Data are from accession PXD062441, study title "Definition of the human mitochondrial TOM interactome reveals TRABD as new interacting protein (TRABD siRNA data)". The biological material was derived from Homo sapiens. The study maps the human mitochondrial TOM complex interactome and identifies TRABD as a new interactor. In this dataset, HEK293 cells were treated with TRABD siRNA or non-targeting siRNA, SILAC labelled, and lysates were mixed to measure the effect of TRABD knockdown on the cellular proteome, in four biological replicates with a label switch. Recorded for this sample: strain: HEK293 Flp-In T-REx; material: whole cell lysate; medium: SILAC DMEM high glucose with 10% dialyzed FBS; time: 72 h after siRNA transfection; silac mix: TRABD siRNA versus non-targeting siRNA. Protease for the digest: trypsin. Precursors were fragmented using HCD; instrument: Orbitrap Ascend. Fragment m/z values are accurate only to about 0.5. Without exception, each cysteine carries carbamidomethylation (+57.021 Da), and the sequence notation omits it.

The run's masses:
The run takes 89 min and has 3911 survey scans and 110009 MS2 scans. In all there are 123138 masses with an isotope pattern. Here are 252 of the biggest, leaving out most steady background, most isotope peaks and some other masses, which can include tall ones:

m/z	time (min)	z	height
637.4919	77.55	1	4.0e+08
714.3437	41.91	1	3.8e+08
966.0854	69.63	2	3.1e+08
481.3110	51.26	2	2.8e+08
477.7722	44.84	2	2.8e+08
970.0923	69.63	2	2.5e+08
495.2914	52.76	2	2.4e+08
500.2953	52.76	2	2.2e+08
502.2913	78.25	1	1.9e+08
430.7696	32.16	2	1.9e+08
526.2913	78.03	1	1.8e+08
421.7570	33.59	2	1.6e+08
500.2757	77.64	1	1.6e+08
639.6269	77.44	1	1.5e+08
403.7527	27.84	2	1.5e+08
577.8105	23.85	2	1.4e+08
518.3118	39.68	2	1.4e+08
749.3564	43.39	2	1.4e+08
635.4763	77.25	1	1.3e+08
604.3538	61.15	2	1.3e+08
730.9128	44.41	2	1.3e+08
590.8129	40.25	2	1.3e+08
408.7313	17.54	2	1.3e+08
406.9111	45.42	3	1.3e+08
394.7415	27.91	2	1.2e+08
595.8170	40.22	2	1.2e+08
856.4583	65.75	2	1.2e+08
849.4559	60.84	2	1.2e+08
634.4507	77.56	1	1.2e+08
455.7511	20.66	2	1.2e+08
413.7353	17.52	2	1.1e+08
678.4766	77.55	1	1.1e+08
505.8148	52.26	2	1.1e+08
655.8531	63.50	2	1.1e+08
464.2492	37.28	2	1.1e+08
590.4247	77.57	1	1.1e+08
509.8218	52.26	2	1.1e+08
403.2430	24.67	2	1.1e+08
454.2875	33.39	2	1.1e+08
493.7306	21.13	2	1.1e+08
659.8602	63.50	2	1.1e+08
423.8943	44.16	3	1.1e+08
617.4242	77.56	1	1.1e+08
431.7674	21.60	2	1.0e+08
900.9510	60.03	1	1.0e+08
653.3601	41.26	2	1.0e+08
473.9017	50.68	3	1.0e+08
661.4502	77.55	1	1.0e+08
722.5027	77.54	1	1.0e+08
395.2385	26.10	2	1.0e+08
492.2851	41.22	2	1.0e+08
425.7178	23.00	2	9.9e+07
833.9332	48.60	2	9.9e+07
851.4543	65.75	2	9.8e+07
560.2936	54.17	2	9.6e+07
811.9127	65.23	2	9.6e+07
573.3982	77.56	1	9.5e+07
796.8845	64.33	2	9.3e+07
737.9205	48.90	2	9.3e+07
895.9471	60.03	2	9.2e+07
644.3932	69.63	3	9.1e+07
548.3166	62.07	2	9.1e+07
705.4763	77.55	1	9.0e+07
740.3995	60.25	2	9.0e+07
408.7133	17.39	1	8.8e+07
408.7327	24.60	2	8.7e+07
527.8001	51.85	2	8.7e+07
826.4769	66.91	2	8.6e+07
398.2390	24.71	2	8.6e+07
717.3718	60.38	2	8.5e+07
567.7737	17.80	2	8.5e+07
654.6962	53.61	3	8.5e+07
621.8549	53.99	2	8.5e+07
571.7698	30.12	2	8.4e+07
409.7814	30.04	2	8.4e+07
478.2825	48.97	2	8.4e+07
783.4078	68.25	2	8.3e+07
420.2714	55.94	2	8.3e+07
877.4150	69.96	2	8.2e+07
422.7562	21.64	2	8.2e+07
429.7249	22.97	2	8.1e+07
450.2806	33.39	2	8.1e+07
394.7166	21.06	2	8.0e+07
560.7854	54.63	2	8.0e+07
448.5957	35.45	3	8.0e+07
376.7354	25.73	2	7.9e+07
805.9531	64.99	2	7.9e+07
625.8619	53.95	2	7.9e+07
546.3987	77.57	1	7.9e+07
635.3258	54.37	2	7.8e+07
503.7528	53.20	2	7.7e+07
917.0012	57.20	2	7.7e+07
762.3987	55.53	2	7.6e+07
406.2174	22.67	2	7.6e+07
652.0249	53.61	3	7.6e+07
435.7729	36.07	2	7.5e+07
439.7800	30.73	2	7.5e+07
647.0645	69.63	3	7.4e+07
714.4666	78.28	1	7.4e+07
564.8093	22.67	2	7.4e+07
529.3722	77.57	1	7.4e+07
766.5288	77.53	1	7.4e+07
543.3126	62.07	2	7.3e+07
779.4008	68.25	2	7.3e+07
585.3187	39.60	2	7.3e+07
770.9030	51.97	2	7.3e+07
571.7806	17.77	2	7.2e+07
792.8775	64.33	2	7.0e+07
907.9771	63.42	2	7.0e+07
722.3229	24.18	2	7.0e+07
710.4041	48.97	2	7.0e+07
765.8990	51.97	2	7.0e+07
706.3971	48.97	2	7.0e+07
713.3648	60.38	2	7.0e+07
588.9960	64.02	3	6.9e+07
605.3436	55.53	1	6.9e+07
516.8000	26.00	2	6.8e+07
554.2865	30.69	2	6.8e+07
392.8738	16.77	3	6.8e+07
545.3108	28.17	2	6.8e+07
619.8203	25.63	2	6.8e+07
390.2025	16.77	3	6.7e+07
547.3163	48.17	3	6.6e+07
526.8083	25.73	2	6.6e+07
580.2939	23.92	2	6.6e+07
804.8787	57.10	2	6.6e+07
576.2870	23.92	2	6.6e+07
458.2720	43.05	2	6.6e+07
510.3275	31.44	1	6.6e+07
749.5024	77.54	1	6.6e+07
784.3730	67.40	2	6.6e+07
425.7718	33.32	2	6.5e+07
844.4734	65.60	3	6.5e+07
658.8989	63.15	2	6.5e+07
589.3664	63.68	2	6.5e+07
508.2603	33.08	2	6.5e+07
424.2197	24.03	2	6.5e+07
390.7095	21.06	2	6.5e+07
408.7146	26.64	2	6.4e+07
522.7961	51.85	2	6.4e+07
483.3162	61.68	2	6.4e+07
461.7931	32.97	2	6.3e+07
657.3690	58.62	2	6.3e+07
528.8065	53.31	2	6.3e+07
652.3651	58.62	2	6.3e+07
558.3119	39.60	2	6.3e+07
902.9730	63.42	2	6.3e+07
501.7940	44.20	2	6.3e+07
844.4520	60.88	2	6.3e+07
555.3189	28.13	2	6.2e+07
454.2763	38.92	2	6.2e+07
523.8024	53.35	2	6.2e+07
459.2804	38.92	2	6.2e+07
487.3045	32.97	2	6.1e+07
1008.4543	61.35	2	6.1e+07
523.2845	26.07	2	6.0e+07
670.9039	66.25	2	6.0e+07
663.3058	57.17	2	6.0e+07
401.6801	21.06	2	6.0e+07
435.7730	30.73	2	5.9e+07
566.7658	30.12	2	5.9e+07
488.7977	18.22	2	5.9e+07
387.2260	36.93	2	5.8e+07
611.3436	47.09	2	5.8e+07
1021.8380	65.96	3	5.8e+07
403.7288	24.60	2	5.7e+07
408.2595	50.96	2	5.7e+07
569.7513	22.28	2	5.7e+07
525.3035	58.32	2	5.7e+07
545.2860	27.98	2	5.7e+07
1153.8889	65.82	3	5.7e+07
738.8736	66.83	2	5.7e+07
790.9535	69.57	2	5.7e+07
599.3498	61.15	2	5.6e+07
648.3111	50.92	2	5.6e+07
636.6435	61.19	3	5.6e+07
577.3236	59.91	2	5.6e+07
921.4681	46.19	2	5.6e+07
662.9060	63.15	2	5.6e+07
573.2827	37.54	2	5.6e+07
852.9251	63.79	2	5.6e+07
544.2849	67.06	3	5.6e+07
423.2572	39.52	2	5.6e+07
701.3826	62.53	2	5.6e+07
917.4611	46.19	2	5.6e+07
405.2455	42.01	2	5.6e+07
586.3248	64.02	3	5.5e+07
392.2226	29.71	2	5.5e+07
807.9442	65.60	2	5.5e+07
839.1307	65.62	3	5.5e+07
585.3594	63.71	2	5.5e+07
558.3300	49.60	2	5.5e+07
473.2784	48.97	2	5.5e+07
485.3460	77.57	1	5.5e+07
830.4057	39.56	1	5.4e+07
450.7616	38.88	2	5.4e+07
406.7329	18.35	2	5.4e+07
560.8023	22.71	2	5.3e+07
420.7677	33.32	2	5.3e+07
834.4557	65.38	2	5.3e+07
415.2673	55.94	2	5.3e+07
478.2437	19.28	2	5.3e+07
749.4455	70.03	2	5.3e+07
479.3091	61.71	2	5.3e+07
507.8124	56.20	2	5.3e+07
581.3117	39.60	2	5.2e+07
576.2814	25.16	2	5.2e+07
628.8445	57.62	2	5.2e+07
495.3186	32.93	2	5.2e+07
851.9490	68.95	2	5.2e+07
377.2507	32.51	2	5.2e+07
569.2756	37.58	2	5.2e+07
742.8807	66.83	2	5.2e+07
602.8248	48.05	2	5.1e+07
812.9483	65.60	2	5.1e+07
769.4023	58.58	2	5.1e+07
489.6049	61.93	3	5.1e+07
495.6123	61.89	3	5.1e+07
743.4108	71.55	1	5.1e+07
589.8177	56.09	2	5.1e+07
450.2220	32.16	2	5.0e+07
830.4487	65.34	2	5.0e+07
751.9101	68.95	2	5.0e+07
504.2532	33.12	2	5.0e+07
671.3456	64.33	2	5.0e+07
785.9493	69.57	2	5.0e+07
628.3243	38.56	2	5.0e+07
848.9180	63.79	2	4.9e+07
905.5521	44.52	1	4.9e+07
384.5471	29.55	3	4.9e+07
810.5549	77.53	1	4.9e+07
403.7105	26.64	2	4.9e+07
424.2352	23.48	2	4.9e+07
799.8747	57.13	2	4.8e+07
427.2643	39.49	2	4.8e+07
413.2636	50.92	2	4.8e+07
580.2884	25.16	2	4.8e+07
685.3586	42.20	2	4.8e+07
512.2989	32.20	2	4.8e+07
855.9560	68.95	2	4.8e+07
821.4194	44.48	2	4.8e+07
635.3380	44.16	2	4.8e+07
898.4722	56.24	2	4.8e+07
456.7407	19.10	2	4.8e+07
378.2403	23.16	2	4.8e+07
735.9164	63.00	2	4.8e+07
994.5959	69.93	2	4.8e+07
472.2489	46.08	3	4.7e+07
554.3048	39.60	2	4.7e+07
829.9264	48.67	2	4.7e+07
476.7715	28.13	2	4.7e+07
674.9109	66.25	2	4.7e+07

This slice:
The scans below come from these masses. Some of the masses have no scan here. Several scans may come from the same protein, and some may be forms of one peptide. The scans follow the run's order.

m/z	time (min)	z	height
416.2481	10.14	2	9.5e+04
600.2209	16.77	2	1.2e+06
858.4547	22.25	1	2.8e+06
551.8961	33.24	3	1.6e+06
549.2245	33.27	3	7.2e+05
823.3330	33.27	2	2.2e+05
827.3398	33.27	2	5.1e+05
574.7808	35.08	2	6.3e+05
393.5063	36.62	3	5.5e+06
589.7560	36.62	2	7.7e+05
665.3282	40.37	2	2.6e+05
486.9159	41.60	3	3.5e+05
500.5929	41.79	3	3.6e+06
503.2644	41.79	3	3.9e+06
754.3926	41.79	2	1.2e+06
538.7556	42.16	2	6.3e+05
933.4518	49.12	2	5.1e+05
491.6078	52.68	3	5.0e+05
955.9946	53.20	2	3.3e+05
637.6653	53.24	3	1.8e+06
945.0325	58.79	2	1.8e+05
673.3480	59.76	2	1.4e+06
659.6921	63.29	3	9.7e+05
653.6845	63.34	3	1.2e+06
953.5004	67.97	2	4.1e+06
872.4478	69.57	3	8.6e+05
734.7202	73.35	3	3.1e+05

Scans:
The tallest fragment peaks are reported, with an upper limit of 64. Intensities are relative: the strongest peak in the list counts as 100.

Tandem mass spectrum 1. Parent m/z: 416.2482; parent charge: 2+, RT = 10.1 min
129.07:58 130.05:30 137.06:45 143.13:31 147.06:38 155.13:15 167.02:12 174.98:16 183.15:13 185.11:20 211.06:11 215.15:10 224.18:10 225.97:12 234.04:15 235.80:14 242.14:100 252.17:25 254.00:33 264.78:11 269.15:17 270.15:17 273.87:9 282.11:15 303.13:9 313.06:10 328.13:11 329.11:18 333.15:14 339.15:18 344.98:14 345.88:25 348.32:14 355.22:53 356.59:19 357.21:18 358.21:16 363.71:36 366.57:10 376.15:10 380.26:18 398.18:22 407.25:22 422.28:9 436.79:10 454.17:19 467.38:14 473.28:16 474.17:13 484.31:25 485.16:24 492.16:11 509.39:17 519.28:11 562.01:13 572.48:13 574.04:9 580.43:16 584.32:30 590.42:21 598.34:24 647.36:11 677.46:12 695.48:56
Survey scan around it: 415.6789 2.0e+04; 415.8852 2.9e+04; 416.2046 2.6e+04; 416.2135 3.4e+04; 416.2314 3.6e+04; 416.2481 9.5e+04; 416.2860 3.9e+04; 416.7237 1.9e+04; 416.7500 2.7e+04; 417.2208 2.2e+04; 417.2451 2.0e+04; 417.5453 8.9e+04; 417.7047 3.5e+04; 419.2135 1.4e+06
Interpretation: K[+8.0142]PIGADSK[+8.0142] - very strong, 99%
Source protein: Four and a half LIM domains protein 1 (FHL1, Q13642)
Peaks accounted for:
m/z 137.06: y1-H2O
m/z 155.13: y1
m/z 234.04: b2
m/z 242.14: y2
m/z 357.21: y3
m/z 407.25: precursor-H2O^2
m/z 590.42: b6
m/z 598.34: y6
m/z 677.46: b7
m/z 695.48: y7

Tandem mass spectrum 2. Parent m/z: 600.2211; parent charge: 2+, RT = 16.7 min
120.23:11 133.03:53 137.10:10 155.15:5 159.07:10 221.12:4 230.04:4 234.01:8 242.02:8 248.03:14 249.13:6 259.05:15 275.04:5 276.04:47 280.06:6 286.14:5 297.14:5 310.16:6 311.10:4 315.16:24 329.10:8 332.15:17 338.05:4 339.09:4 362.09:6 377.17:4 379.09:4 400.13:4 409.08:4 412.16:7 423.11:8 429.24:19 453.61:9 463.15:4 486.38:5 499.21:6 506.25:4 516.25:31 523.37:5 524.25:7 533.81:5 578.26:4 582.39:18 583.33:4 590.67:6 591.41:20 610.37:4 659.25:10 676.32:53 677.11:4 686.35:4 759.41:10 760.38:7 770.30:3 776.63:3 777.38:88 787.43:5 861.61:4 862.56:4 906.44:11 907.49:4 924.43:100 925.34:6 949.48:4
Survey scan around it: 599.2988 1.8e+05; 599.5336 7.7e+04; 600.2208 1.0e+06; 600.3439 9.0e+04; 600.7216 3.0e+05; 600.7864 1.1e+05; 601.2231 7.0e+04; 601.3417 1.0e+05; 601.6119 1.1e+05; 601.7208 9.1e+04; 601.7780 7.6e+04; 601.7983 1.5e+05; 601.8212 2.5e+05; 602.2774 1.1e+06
Interpretation: DCFTCSNCK[+8.0142] - very strong, 99%
Source protein: Four and a half LIM domains protein 1 (FHL1, Q13642)
Peaks accounted for:
m/z 120.23: immonium F
m/z 137.10: y1-H2O
m/z 155.15: y1
m/z 248.03: a2
m/z 259.05: b2-NH3 or y4^2
m/z 276.04: b2
m/z 297.14: y2-H2O
m/z 315.16: y2
m/z 412.16: y3-NH3
m/z 423.11: b3
m/z 429.24: y3
m/z 499.21: y4-NH3
m/z 506.25: b4-H2O
m/z 516.25: y4
m/z 524.25: b4
m/z 591.41: precursor-H2O^2
m/z 659.25: y5-NH3
m/z 676.32: y5
m/z 759.41: y6-H2O
m/z 777.38: y6
m/z 906.44: y7-H2O
m/z 907.49: y7-H2O isotope
m/z 924.43: y7
m/z 925.34: y7 isotope

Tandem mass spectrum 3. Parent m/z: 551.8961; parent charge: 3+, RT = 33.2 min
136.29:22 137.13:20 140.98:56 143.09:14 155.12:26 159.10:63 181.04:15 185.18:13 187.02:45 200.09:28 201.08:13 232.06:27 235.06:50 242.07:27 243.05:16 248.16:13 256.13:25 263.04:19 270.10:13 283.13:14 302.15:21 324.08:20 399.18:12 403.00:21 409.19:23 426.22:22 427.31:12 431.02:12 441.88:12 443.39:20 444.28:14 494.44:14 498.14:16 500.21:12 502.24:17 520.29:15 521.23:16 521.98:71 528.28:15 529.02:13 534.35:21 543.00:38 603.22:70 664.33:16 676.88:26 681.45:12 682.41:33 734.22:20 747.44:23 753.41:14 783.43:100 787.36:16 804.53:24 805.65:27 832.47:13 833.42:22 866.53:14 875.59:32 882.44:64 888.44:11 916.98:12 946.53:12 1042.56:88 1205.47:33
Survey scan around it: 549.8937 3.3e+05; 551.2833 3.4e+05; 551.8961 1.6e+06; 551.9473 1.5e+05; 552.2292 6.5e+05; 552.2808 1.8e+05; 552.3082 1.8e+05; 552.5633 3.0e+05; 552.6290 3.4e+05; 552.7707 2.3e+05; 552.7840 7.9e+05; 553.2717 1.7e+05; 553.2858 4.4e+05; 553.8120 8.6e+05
Interpretation: GEDFYCVTCHETK[+8.0142] - very strong, 99%
Source protein: Four and a half LIM domains protein 1 (FHL1, Q13642)
Peaks accounted for:
m/z 136.29: immonium Y
m/z 155.12: y1
m/z 159.10: a2
m/z 187.02: b2
m/z 256.13: y2
m/z 302.15: b3
m/z 441.88: y7^2
m/z 521.98: y8^2
m/z 603.22: y9^2
m/z 664.33: y5-H2O
m/z 676.88: y10^2
m/z 682.41: y5
m/z 734.22: y11^2
m/z 783.43: y6
m/z 882.44: y7
m/z 1042.56: y8
m/z 1205.47: y9

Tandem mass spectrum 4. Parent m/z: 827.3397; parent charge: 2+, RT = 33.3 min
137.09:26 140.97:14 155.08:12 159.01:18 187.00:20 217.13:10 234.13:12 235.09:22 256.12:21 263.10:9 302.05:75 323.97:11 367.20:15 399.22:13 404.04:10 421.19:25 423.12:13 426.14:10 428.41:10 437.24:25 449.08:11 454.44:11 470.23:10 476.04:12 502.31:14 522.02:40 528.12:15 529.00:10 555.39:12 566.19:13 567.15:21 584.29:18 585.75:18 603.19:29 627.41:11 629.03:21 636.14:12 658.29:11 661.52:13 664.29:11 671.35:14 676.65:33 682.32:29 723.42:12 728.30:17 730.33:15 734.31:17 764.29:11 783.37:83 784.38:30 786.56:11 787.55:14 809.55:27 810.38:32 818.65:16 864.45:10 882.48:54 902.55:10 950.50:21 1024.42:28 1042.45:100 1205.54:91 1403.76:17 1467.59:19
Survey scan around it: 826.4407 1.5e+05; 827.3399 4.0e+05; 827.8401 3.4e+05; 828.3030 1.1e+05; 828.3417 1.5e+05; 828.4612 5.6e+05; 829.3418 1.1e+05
The same neutral mass as scan 3, in a different charge state and at about the same time. Shared peaks include that scan's y6, y7, y8, y8^2, y9, y9^2, y10^2 and y11^2.
Interpretation: GEDFYCVTCHETK[+8.0142] - very strong, 99%
Source protein: Four and a half LIM domains protein 1 (FHL1, Q13642)
Peaks accounted for:
m/z 137.09: y1-H2O
m/z 155.08: y1
m/z 159.01: a2
m/z 187.00: b2
m/z 256.12: y2
m/z 302.05: b3
m/z 367.20: y3-H2O
m/z 421.19: a4
m/z 449.08: b4
m/z 522.02: y8^2
m/z 584.29: a5
m/z 603.19: y9^2
m/z 664.29: y5-H2O
m/z 676.65: y10^2
m/z 682.32: y5
m/z 734.31: y11^2
m/z 783.37: y6
m/z 784.38: y6 isotope
m/z 882.48: y7
m/z 1024.42: y8-H2O
m/z 1042.45: y8
m/z 1205.54: y9
m/z 1467.59: y11

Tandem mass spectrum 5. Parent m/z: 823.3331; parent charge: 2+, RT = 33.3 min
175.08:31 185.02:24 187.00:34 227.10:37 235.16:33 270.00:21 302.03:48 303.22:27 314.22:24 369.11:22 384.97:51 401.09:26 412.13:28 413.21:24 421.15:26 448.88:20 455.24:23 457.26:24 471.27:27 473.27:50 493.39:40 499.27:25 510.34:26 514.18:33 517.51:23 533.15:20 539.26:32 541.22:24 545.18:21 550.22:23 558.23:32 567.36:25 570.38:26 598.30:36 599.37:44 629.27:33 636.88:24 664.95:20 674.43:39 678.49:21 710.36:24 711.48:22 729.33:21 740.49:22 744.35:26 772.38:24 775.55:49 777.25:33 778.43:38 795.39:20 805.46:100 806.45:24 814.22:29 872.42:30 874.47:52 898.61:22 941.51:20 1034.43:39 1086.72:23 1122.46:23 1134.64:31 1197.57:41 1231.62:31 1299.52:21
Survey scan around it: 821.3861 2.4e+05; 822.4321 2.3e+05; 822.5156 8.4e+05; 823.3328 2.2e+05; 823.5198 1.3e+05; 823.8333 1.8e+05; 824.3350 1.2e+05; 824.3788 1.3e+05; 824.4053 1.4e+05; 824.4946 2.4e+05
Against scan 4, this peptide measures about 8.01 Da lighter. Recurring here: scan 4's b2 and b3. Shifted by that mass: that scan's y5 to 674.43, y6 to 775.55, y7 to 874.47, y8 to 1034.43, y9 to 1197.57.
Interpretation: GEDFYCVTCHETK - very strong, 98%
Source protein: Four and a half LIM domains protein 1 (FHL1, Q13642)
Peaks accounted for:
m/z 187.00: b2
m/z 302.03: b3
m/z 421.15: a4
m/z 514.18: y4
m/z 599.37: y9^2
m/z 674.43: y5
m/z 772.38: b6
m/z 775.55: y6
m/z 814.22: precursor-H2O^2
m/z 874.47: y7
m/z 1034.43: y8
m/z 1197.57: y9

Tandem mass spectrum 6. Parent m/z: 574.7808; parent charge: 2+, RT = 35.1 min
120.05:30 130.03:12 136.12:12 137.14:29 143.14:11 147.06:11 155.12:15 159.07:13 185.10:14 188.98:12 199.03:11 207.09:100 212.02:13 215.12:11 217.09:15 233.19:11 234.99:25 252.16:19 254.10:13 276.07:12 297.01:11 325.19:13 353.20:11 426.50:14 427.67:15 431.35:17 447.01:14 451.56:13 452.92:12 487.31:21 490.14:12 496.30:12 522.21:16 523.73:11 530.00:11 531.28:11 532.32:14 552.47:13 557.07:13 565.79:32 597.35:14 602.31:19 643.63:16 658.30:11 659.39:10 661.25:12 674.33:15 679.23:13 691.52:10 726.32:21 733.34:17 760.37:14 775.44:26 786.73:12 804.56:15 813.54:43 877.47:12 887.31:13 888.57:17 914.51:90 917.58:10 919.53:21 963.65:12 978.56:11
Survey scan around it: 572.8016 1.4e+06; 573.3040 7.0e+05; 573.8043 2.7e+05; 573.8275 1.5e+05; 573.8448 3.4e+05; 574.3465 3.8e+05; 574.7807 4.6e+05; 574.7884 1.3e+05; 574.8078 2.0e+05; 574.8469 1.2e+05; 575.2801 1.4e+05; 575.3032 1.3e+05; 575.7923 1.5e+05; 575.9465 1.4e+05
Interpretation: SFTSEDDLVK[+8.0142] - very strong, 99%
Source protein: AP-3 complex subunit beta-1 (AP3B1, O00203)
Peaks accounted for:
m/z 120.05: immonium F
m/z 137.14: y1-H2O
m/z 155.12: y1
m/z 207.09: a2
m/z 217.09: b2-H2O
m/z 234.99: b2
m/z 254.10: y2
m/z 531.28: y9^2
m/z 565.79: precursor-H2O^2
m/z 597.35: y5
m/z 726.32: y6
m/z 813.54: y7
m/z 914.51: y8

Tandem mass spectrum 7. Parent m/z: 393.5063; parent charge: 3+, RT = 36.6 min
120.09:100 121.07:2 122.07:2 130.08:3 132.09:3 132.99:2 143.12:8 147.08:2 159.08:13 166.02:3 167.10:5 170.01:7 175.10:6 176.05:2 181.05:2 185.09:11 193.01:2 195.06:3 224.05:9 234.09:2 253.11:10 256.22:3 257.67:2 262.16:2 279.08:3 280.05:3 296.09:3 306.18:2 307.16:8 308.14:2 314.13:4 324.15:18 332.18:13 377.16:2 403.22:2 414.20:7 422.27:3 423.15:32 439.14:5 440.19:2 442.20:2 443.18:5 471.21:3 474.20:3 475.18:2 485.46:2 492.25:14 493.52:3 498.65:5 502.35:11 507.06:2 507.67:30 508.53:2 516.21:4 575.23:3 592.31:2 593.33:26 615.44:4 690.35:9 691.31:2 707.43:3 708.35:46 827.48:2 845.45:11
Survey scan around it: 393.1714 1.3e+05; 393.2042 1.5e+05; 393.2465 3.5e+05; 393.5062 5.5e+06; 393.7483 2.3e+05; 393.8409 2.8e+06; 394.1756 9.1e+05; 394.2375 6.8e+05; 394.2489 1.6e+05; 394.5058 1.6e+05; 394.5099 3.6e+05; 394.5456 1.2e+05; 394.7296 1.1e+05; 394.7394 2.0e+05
Interpretation: FWHDTCFR[+10.0083] - very strong, 99%
Source protein: Four and a half LIM domains protein 1 (FHL1, Q13642)
Peaks accounted for:
m/z 120.09: immonium F
m/z 159.08: immonium W
m/z 185.09: y1
m/z 306.18: a2
m/z 332.18: y2
m/z 423.15: y6^2
m/z 443.18: a3
m/z 471.21: b3
m/z 474.20: y3-H2O
m/z 492.25: y3
m/z 516.21: y7^2
m/z 593.33: y4
m/z 690.35: y5-H2O
m/z 691.31: y5-H2O isotope
m/z 708.35: y5
m/z 845.45: y6

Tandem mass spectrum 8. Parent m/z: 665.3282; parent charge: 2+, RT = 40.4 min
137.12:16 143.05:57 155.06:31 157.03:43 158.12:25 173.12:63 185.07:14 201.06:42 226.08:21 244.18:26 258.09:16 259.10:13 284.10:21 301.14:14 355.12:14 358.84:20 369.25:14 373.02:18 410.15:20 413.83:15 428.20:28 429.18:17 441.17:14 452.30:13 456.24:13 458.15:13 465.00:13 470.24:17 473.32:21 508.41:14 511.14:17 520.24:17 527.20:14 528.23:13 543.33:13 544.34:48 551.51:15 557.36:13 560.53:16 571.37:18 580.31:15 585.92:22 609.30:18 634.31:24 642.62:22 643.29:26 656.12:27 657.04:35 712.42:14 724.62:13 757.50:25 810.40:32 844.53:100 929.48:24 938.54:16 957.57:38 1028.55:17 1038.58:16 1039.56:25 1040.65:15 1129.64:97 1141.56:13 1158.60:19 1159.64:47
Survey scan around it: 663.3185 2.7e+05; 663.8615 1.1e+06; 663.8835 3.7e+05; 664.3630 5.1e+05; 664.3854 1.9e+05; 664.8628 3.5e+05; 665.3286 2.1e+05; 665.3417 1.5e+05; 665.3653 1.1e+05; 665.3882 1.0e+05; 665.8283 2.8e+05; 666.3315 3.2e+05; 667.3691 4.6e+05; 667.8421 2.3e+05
Interpretation: AEGDISNVANGFK[+8.0142] - very strong, 99%
Source protein: Ataxin-10 (ATXN10, Q9UBB4)
Peaks accounted for:
m/z 137.12: y1-H2O
m/z 155.06: y1
m/z 173.12: a2
m/z 201.06: b2
m/z 258.09: b3
m/z 355.12: b4-H2O
m/z 456.24: y4-NH3
m/z 473.32: y4
m/z 544.34: y5
m/z 643.29: y6
m/z 757.50: y7
m/z 844.53: y8
m/z 957.57: y9
m/z 1028.55: b11
m/z 1129.64: y11
m/z 1158.60: b12-NH3

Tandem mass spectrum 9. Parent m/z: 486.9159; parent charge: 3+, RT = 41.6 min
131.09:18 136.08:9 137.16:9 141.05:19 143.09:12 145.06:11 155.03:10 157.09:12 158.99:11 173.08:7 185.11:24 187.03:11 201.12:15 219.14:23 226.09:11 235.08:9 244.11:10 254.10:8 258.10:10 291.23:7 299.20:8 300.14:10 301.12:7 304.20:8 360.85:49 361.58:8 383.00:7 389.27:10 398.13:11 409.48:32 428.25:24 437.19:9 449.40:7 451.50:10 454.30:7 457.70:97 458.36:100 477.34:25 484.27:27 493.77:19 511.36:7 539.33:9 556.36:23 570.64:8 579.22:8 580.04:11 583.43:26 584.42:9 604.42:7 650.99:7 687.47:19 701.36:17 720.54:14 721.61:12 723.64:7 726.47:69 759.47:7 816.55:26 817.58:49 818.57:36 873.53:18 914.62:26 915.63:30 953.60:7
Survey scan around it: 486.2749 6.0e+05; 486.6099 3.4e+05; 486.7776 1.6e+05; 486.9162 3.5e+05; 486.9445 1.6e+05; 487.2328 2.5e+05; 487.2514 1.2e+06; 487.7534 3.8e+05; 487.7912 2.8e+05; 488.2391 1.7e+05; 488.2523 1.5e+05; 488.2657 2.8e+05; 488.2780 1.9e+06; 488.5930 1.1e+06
Interpretation: SASPYHGFTIVNR[+10.0083] - strong, 90%
Source protein: mRNA-decapping enzyme 1A (DCP1A, Q9NPI6)
Peaks accounted for:
m/z 131.09: a2
m/z 136.08: immonium Y
m/z 141.05: b2-H2O
m/z 158.99: b2
m/z 185.11: y1
m/z 299.20: y2
m/z 398.13: y3
m/z 458.36: y12^3
m/z 477.34: y8^2
m/z 511.36: y4
m/z 650.99: y11^2
m/z 759.47: y6
m/z 816.55: y7
m/z 953.60: y8

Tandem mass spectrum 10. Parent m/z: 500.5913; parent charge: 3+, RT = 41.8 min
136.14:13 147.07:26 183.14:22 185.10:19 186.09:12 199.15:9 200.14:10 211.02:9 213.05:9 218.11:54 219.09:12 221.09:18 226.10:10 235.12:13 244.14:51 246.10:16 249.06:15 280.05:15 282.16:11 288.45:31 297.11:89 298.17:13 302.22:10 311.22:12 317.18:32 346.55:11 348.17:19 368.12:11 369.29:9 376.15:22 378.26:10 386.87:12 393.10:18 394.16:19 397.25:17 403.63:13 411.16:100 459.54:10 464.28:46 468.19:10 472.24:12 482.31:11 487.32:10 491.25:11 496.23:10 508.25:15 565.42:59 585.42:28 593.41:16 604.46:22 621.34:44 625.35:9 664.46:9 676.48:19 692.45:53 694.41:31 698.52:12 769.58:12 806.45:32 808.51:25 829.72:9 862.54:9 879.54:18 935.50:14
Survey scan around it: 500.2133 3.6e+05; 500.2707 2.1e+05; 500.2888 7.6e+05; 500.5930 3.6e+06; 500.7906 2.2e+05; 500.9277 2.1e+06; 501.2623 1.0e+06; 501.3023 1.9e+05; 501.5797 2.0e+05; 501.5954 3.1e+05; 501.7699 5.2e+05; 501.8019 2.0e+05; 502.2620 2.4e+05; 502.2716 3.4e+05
Interpretation: CLHPLANETFVAK - very strong, 99%
Source protein: Four and a half LIM domains protein 1 (FHL1, Q13642)
Peaks accounted for:
m/z 147.07: y1
m/z 200.14: y2-H2O
m/z 218.11: y2
m/z 246.10: a2
m/z 311.22: b5^2
m/z 317.18: y3
m/z 393.10: b3-H2O
m/z 411.16: b3
m/z 464.28: y4
m/z 468.19: b8^2
m/z 508.25: b4
m/z 565.42: y5
m/z 621.34: b5
m/z 692.45: b6
m/z 694.41: y6
m/z 806.45: b7
m/z 808.51: y7
m/z 879.54: y8
m/z 935.50: b8

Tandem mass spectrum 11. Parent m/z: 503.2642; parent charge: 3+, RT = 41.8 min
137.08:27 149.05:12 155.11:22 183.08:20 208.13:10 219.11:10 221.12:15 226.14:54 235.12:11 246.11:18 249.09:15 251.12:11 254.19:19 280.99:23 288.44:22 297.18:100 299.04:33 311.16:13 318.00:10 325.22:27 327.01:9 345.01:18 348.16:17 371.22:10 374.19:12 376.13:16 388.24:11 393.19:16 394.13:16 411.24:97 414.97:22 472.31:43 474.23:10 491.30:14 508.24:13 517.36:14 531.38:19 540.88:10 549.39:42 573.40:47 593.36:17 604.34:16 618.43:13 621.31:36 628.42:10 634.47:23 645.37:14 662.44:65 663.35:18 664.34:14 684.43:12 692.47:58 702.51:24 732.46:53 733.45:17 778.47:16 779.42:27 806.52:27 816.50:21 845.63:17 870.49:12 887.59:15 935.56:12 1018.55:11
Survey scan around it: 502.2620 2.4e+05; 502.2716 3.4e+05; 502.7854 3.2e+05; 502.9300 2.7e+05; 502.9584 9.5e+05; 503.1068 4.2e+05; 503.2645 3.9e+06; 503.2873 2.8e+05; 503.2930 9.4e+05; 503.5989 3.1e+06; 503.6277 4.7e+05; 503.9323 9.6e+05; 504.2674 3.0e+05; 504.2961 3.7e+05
Against scan 10, the neutral mass is about 8.02 Da heavier. The peaks in common include scan 10's b3, b4, b5, b5^2, b6, b7 and b8. Moved by the same mass: scan 10's y1 to 155.11, y2 to 226.14, y3 to 325.22, y4 to 472.31, y5 to 573.40.
Interpretation: CLHPLANETFVAK[+8.0142] - very strong, 99%
Source protein: Four and a half LIM domains protein 1 (FHL1, Q13642)
Peaks accounted for:
m/z 155.11: y1
m/z 226.14: y2
m/z 246.11: a2
m/z 311.16: b5^2
m/z 325.22: y3
m/z 393.19: b3-H2O
m/z 411.24: b3
m/z 472.31: y4
m/z 508.24: b4
m/z 549.39: y10^2
m/z 573.40: y5
m/z 621.31: b5
m/z 692.47: b6
m/z 702.51: y6
m/z 806.52: b7
m/z 816.50: y7
m/z 887.59: y8
m/z 935.56: b8

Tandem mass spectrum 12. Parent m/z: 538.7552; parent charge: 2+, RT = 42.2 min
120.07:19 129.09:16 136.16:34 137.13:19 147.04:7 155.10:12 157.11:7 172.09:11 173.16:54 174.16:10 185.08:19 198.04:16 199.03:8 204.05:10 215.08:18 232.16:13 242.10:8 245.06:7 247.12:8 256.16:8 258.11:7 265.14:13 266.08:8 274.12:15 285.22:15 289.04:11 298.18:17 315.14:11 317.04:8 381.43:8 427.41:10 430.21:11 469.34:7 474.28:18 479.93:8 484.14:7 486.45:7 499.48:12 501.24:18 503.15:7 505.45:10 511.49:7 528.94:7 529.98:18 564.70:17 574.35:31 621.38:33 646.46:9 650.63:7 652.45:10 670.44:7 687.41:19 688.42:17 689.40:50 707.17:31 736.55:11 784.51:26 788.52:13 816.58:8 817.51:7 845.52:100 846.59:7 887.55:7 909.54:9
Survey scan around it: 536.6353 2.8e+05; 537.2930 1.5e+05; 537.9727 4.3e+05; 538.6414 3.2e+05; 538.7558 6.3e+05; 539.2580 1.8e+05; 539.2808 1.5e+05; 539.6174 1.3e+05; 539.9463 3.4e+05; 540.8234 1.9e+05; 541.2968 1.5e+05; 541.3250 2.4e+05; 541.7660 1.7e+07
Interpretation: ACGVDFEIR[+10.0083] - very strong, 99%
Source protein: Beta-arrestin-2 (ARRB2, P32121)
Peaks accounted for:
m/z 120.07: immonium F
m/z 185.08: y1
m/z 204.05: a2
m/z 232.16: b2
m/z 289.04: b3
m/z 298.18: y2
m/z 427.41: y3
m/z 503.15: b5
m/z 529.98: precursor-H2O^2
m/z 574.35: y4
m/z 689.40: y5
m/z 788.52: y6
m/z 845.52: y7
m/z 846.59: y7 isotope

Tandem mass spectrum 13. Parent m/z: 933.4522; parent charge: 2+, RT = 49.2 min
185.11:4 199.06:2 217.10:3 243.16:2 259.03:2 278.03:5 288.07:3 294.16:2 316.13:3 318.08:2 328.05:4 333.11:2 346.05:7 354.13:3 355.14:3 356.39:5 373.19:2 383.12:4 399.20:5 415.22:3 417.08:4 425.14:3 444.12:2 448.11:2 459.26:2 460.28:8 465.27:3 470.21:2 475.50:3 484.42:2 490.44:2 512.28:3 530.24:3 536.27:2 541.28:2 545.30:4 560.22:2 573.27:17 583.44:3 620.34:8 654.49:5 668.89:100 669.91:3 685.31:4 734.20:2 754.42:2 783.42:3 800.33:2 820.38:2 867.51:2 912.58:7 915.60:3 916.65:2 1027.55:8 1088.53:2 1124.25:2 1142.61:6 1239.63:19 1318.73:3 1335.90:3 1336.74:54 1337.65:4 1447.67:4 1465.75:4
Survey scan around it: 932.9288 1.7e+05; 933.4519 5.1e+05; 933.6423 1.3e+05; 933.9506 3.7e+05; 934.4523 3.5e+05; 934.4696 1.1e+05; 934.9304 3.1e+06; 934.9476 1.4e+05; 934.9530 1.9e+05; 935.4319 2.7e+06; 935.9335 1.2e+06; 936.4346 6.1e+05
Interpretation: LASEEPPDDEEALATIR[+10.0083] - very strong, 99%
Source protein: Ataxin-10 (ATXN10, Q9UBB4)
Peaks accounted for:
m/z 373.19: a4
m/z 383.12: b4-H2O
m/z 399.20: y3
m/z 470.21: y4
m/z 512.28: b5-H2O
m/z 530.24: b5
m/z 583.44: y5
m/z 620.34: y11^2
m/z 654.49: y6
m/z 668.89: y12^2
m/z 783.42: y7
m/z 912.58: y8
m/z 1027.55: y9
m/z 1142.61: y10
m/z 1239.63: y11
m/z 1318.73: y12-H2O
m/z 1336.74: y12
m/z 1337.65: y12 isotope
m/z 1447.67: y13-H2O
m/z 1465.75: y13

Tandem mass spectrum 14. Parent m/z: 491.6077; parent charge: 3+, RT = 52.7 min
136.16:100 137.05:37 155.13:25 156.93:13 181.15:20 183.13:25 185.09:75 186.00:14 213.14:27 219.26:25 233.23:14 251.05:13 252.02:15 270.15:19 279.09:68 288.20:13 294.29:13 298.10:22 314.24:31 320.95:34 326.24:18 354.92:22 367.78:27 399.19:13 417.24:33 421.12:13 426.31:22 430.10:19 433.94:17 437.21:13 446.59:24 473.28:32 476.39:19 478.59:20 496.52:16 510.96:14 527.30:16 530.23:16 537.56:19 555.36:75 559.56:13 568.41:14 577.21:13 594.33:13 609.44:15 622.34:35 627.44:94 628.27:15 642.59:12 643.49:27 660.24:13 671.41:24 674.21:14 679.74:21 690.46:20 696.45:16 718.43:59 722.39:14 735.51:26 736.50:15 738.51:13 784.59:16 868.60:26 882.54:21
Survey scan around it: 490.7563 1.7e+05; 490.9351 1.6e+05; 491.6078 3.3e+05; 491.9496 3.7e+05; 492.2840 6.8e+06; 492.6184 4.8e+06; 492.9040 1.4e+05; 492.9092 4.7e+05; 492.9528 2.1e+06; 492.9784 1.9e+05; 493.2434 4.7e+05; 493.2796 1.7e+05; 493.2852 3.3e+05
Interpretation: K[+8.0142]YAALYQPLFDK[+8.0142] - very strong, 99%
Source protein: Nucleosome assembly protein 1-like 4 (NAP1L4, Q99733)
Peaks accounted for:
m/z 136.16: immonium Y
m/z 155.13: y1
m/z 270.15: y2
m/z 314.24: y5^2
m/z 399.19: y3-H2O
m/z 417.24: y3
m/z 530.23: y4
m/z 555.36: b5
m/z 627.44: y5
m/z 628.27: y5 isotope
m/z 718.43: b6

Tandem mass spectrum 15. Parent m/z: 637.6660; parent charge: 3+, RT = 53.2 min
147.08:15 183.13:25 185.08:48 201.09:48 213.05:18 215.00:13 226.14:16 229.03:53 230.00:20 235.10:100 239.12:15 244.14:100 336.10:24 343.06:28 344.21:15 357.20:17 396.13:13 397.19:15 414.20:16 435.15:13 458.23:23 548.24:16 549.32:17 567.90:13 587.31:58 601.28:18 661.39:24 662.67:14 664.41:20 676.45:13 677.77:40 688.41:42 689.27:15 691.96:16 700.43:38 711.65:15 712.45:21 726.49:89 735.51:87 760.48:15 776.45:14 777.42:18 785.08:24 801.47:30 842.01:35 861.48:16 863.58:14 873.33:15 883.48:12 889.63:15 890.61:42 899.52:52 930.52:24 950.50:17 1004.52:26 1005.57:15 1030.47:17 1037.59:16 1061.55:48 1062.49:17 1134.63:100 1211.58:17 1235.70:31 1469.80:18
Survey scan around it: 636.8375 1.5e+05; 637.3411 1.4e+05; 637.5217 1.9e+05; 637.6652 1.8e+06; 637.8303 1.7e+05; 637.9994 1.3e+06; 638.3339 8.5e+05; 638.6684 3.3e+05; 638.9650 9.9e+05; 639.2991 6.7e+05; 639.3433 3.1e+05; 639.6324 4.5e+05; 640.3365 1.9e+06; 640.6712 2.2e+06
Interpretation: LDNVPHTPSSYIETLPK - very strong, 99%
Source protein: Nucleosome assembly protein 1-like 4 (NAP1L4, Q99733)
Peaks accounted for:
m/z 147.08: y1
m/z 201.09: a2
m/z 226.14: y2-H2O
m/z 229.03: b2
m/z 244.14: y2
m/z 343.06: b3
m/z 357.20: y3
m/z 414.20: a4
m/z 458.23: y4
m/z 567.90: y10^2
m/z 587.31: y5
m/z 662.67: b12^2
m/z 676.45: b6
m/z 700.43: y6
m/z 726.49: y13-H2O^2
m/z 735.51: y13^2
m/z 777.42: b7
m/z 785.08: y14^2
m/z 842.01: y15^2
m/z 863.58: y7
m/z 890.61: y16-H2O^2
m/z 899.52: y16^2
m/z 950.50: y8
m/z 1030.47: b10-H2O
m/z 1037.59: y9
m/z 1134.63: y10
m/z 1211.58: b11
m/z 1235.70: y11
m/z 1469.80: y13

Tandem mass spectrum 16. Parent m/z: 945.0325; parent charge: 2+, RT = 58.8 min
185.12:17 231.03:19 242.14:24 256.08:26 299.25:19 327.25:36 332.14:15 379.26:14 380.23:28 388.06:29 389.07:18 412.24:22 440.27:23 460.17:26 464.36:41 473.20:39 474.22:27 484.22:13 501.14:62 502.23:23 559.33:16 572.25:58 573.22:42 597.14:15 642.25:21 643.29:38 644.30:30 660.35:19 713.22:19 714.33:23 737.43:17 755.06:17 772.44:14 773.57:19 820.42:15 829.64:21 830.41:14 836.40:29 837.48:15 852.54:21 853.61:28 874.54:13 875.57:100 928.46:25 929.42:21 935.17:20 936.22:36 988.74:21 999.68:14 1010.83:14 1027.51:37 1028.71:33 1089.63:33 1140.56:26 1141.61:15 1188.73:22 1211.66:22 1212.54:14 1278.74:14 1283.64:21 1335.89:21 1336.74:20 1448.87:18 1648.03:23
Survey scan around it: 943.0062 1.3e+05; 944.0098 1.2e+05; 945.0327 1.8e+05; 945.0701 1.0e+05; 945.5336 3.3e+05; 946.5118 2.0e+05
Interpretation: LQPAYQVTLPGQEPIVK[+8.0142] - strong, 85%; or anything else - very weak, 15%
Source protein: Eukaryotic translation initiation factor 2D (EIF2D, P41214)
Peaks accounted for:
m/z 242.14: b2
m/z 464.36: y4
m/z 772.44: a7
m/z 875.57: y8
m/z 936.22: precursor-H2O^2
m/z 988.74: y9
m/z 1089.63: y10
m/z 1188.73: y11
m/z 1278.74: b12-H2O
m/z 1648.03: y15

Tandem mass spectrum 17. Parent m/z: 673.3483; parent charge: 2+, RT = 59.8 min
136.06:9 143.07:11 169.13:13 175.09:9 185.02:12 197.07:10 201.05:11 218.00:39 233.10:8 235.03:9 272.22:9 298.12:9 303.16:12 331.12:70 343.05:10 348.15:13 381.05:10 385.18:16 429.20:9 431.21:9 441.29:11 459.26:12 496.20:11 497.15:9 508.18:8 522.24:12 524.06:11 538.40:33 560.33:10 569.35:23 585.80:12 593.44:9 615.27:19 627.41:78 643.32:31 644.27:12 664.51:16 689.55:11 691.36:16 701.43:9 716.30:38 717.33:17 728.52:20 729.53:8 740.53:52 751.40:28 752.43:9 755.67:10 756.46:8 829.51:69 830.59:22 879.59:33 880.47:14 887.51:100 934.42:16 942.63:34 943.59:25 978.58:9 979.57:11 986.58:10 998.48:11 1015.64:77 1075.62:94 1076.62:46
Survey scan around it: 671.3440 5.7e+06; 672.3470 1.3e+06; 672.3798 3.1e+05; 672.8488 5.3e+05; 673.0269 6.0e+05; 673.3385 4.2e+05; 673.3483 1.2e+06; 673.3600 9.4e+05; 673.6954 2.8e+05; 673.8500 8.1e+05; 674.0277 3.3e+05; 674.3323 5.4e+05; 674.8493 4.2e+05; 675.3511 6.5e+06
Interpretation: CGLQFLGNIASR[+10.0083] - very strong, 99%
Source protein: Ataxin-10 (ATXN10, Q9UBB4)
Peaks accounted for:
m/z 185.02: y1
m/z 218.00: b2
m/z 272.22: y2
m/z 303.16: a3
m/z 331.12: b3
m/z 343.05: y3
m/z 431.21: a4
m/z 441.29: b4-H2O
m/z 459.26: b4
m/z 508.18: y9^2
m/z 593.44: y11^2
m/z 627.41: y6
m/z 664.51: precursor-H2O^2
m/z 701.43: b6-H2O
m/z 740.53: y7
m/z 887.51: y8
m/z 986.58: b9-NH3
m/z 1015.64: y9

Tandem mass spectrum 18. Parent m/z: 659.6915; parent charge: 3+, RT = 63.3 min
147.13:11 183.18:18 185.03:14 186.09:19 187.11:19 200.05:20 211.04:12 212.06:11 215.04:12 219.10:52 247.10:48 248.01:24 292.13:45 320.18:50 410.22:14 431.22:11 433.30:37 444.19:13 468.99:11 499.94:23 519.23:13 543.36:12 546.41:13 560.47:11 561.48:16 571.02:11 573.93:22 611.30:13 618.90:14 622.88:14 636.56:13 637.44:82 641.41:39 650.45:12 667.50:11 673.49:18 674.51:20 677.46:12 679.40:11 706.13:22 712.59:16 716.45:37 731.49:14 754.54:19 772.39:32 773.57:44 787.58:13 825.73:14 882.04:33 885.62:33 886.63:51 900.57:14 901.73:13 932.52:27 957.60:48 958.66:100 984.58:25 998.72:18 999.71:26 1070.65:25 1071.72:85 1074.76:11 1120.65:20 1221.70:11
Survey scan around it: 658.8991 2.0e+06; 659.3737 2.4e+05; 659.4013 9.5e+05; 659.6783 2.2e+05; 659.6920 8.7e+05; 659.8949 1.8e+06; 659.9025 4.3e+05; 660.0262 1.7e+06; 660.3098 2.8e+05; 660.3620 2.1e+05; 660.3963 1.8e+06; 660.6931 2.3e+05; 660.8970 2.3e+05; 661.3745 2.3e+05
Interpretation: ITSDEPLTK[+8.0142]DDIPVFLR[+10.0083] - very strong, 99%
Source protein: Ataxin-10 (ATXN10, Q9UBB4)
Peaks accounted for:
m/z 185.03: y1
m/z 187.11: a2
m/z 215.04: b2
m/z 611.30: y10^2
m/z 641.41: y5
m/z 716.45: y12^2
m/z 754.54: y6
m/z 882.04: y15^2
m/z 932.52: y16^2
m/z 984.58: y8
m/z 1120.65: y9
m/z 1221.70: y10

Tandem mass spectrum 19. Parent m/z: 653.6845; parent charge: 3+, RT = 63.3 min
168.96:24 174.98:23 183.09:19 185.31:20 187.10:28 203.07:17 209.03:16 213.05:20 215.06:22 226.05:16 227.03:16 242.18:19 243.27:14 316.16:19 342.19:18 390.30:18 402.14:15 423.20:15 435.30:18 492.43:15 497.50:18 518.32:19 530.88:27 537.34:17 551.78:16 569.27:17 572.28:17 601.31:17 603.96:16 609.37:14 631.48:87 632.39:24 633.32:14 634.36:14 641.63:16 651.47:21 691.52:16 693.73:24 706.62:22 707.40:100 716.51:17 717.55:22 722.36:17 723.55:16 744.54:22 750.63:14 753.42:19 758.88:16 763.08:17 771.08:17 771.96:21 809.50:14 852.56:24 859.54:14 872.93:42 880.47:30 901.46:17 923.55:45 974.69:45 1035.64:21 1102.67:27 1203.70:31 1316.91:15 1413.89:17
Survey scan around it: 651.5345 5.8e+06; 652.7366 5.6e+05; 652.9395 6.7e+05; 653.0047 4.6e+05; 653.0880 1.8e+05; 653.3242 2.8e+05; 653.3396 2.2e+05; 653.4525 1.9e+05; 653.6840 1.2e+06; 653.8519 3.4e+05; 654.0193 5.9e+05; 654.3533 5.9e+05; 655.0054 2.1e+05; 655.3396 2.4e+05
Relative to scan 18, this peptide measures about 18.02 Da lighter. Shared peaks include that scan's b2. Moved by the same mass, divided by the ion's charge: scan 18's y9 to 1102.67, y10 to 1203.70, y12^2 to 707.40, y15^2 to 872.93, y16^2 to 923.55.
Interpretation: ITSDEPLTKDDIPVFLR - very strong, 99%
Source protein: Ataxin-10 (ATXN10, Q9UBB4)
Peaks accounted for:
m/z 187.10: a2
m/z 215.06: b2
m/z 402.14: y10^3
m/z 435.30: y3
m/z 518.32: a5
m/z 551.78: y9^2
m/z 631.48: y5
m/z 632.39: y5 isotope
m/z 707.40: y12^2
m/z 744.54: y6
m/z 763.08: b14^2 or y13-H2O^2
m/z 771.96: y13^2
m/z 859.54: y7
m/z 872.93: y15^2
m/z 923.55: y16^2
m/z 974.69: y8
m/z 1102.67: y9
m/z 1203.70: y10
m/z 1316.91: y11
m/z 1413.89: y12

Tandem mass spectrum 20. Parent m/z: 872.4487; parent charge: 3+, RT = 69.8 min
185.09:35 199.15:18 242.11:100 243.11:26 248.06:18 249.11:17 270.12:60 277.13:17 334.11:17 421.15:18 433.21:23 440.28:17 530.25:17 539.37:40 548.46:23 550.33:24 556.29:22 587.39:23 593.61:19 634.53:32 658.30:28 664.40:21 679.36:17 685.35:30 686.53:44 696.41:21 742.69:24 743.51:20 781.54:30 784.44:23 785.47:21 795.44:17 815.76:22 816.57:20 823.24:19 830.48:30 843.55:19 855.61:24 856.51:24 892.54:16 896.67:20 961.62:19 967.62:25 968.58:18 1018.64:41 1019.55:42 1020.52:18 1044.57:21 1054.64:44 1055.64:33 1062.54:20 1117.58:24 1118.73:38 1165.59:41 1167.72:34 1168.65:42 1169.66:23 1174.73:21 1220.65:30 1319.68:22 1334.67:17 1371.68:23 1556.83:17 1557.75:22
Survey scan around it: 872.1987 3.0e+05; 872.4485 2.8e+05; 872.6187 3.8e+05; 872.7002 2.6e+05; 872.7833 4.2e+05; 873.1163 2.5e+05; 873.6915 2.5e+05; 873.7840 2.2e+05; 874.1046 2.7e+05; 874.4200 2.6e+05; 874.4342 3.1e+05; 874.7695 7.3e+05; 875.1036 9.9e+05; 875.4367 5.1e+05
Interpretation: LATPTYGDLNHLVSATMSGVTTSLR[+10.0083] - strong, 90%
Source protein: Tubulin beta-3 chain (TUBB3, Q13509)
Peaks accounted for:
m/z 185.09: y1 or b2
m/z 587.39: y5
m/z 686.53: y6
m/z 830.48: y8
m/z 961.62: y9
m/z 1044.57: y10-H2O
m/z 1062.54: y10
m/z 1165.59: y22^2
m/z 1220.65: y12
m/z 1319.68: y13

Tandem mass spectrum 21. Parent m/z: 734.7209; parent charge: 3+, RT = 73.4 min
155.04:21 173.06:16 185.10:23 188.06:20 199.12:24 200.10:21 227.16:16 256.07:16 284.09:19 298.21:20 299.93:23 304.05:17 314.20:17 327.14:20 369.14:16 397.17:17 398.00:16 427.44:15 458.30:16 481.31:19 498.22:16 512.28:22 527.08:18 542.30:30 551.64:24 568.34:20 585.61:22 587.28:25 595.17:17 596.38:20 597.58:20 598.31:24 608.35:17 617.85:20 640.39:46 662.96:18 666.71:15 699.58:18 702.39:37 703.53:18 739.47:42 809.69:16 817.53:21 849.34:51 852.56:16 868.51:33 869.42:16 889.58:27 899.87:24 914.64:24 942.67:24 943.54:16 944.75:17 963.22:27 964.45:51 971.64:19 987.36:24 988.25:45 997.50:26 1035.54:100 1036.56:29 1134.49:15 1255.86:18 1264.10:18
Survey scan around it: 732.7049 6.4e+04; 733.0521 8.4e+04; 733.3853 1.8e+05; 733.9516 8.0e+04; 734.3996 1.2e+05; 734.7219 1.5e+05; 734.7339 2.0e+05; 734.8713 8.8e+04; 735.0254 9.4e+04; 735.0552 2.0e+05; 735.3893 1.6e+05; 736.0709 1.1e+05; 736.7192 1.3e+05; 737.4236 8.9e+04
Interpretation: NDSSFLSTLHEVYLQVLTK[+8.0142] - moderate, 70%; or anything else - very weak, 30%
Source protein: mRNA-decapping enzyme 1A (DCP1A, Q9NPI6), if the peptide is right
Peaks accounted for:
m/z 155.04: y1
m/z 185.10: y3^2
m/z 256.07: y2
m/z 369.14: y3
m/z 551.64: b10^2 or y14^3
m/z 596.38: y5
m/z 852.56: b8
m/z 899.87: y15^2
m/z 971.64: y8
m/z 987.36: y17^2
m/z 1035.54: y18-H2O^2

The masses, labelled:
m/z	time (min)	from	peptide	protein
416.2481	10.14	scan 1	K[+8.0142]PIGADSK[+8.0142]	FHL1
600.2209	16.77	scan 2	DCFTCSNCK[+8.0142]	FHL1
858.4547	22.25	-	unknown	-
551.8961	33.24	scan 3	GEDFYCVTCHETK[+8.0142]	FHL1
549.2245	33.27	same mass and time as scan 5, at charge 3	GEDFYCVTCHETK	FHL1
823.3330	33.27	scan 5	GEDFYCVTCHETK	FHL1
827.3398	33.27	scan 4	GEDFYCVTCHETK[+8.0142]	FHL1
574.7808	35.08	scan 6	SFTSEDDLVK[+8.0142]	AP3B1
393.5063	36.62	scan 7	FWHDTCFR[+10.0083]	FHL1
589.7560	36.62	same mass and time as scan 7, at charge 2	FWHDTCFR[+10.0083]	FHL1
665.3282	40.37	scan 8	AEGDISNVANGFK[+8.0142]	ATXN10
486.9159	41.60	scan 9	SASPYHGFTIVNR[+10.0083]	DCP1A
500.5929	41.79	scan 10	CLHPLANETFVAK	FHL1
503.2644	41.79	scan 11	CLHPLANETFVAK[+8.0142]	FHL1
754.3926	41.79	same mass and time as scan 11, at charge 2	CLHPLANETFVAK[+8.0142]	FHL1
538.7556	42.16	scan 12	ACGVDFEIR[+10.0083]	ARRB2
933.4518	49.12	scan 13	LASEEPPDDEEALATIR[+10.0083]	ATXN10
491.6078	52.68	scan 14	K[+8.0142]YAALYQPLFDK[+8.0142]	NAP1L4
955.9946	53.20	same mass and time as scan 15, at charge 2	LDNVPHTPSSYIETLPK	NAP1L4
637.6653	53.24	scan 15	LDNVPHTPSSYIETLPK	NAP1L4
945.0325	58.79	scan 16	LQPAYQVTLPGQEPIVK[+8.0142]	EIF2D
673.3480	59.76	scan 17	CGLQFLGNIASR[+10.0083]	ATXN10
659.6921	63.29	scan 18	ITSDEPLTK[+8.0142]DDIPVFLR[+10.0083]	ATXN10
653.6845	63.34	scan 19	ITSDEPLTKDDIPVFLR	ATXN10
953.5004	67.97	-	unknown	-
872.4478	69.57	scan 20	LATPTYGDLNHLVSATMSGVTTSLR[+10.0083]	TUBB3
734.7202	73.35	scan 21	NDSSFLSTLHEVYLQVLTK[+8.0142] (uncertain)	DCP1A, if the peptide is right

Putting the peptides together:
- Scans 1, 2, 3, 4, 5, 7, 10 and 11: 5 peptides of Four and a half LIM domains protein 1 (FHL1, Q13642). These scans cover residues 45-52, 60-67, 71-83, 125-133 and 145-157 of its 323 residues.
- Scans 8, 13, 17, 18 and 19: 4 peptides of Ataxin-10 (ATXN10, Q9UBB4). These scans cover residues 134-145, 254-270, 289-305 and 359-371 of its 475 residues.
- Scans 14 and 15: 2 peptides of Nucleosome assembly protein 1-like 4 (NAP1L4, Q99733). These scans cover residues 45-61 and 94-105 of its 375 residues.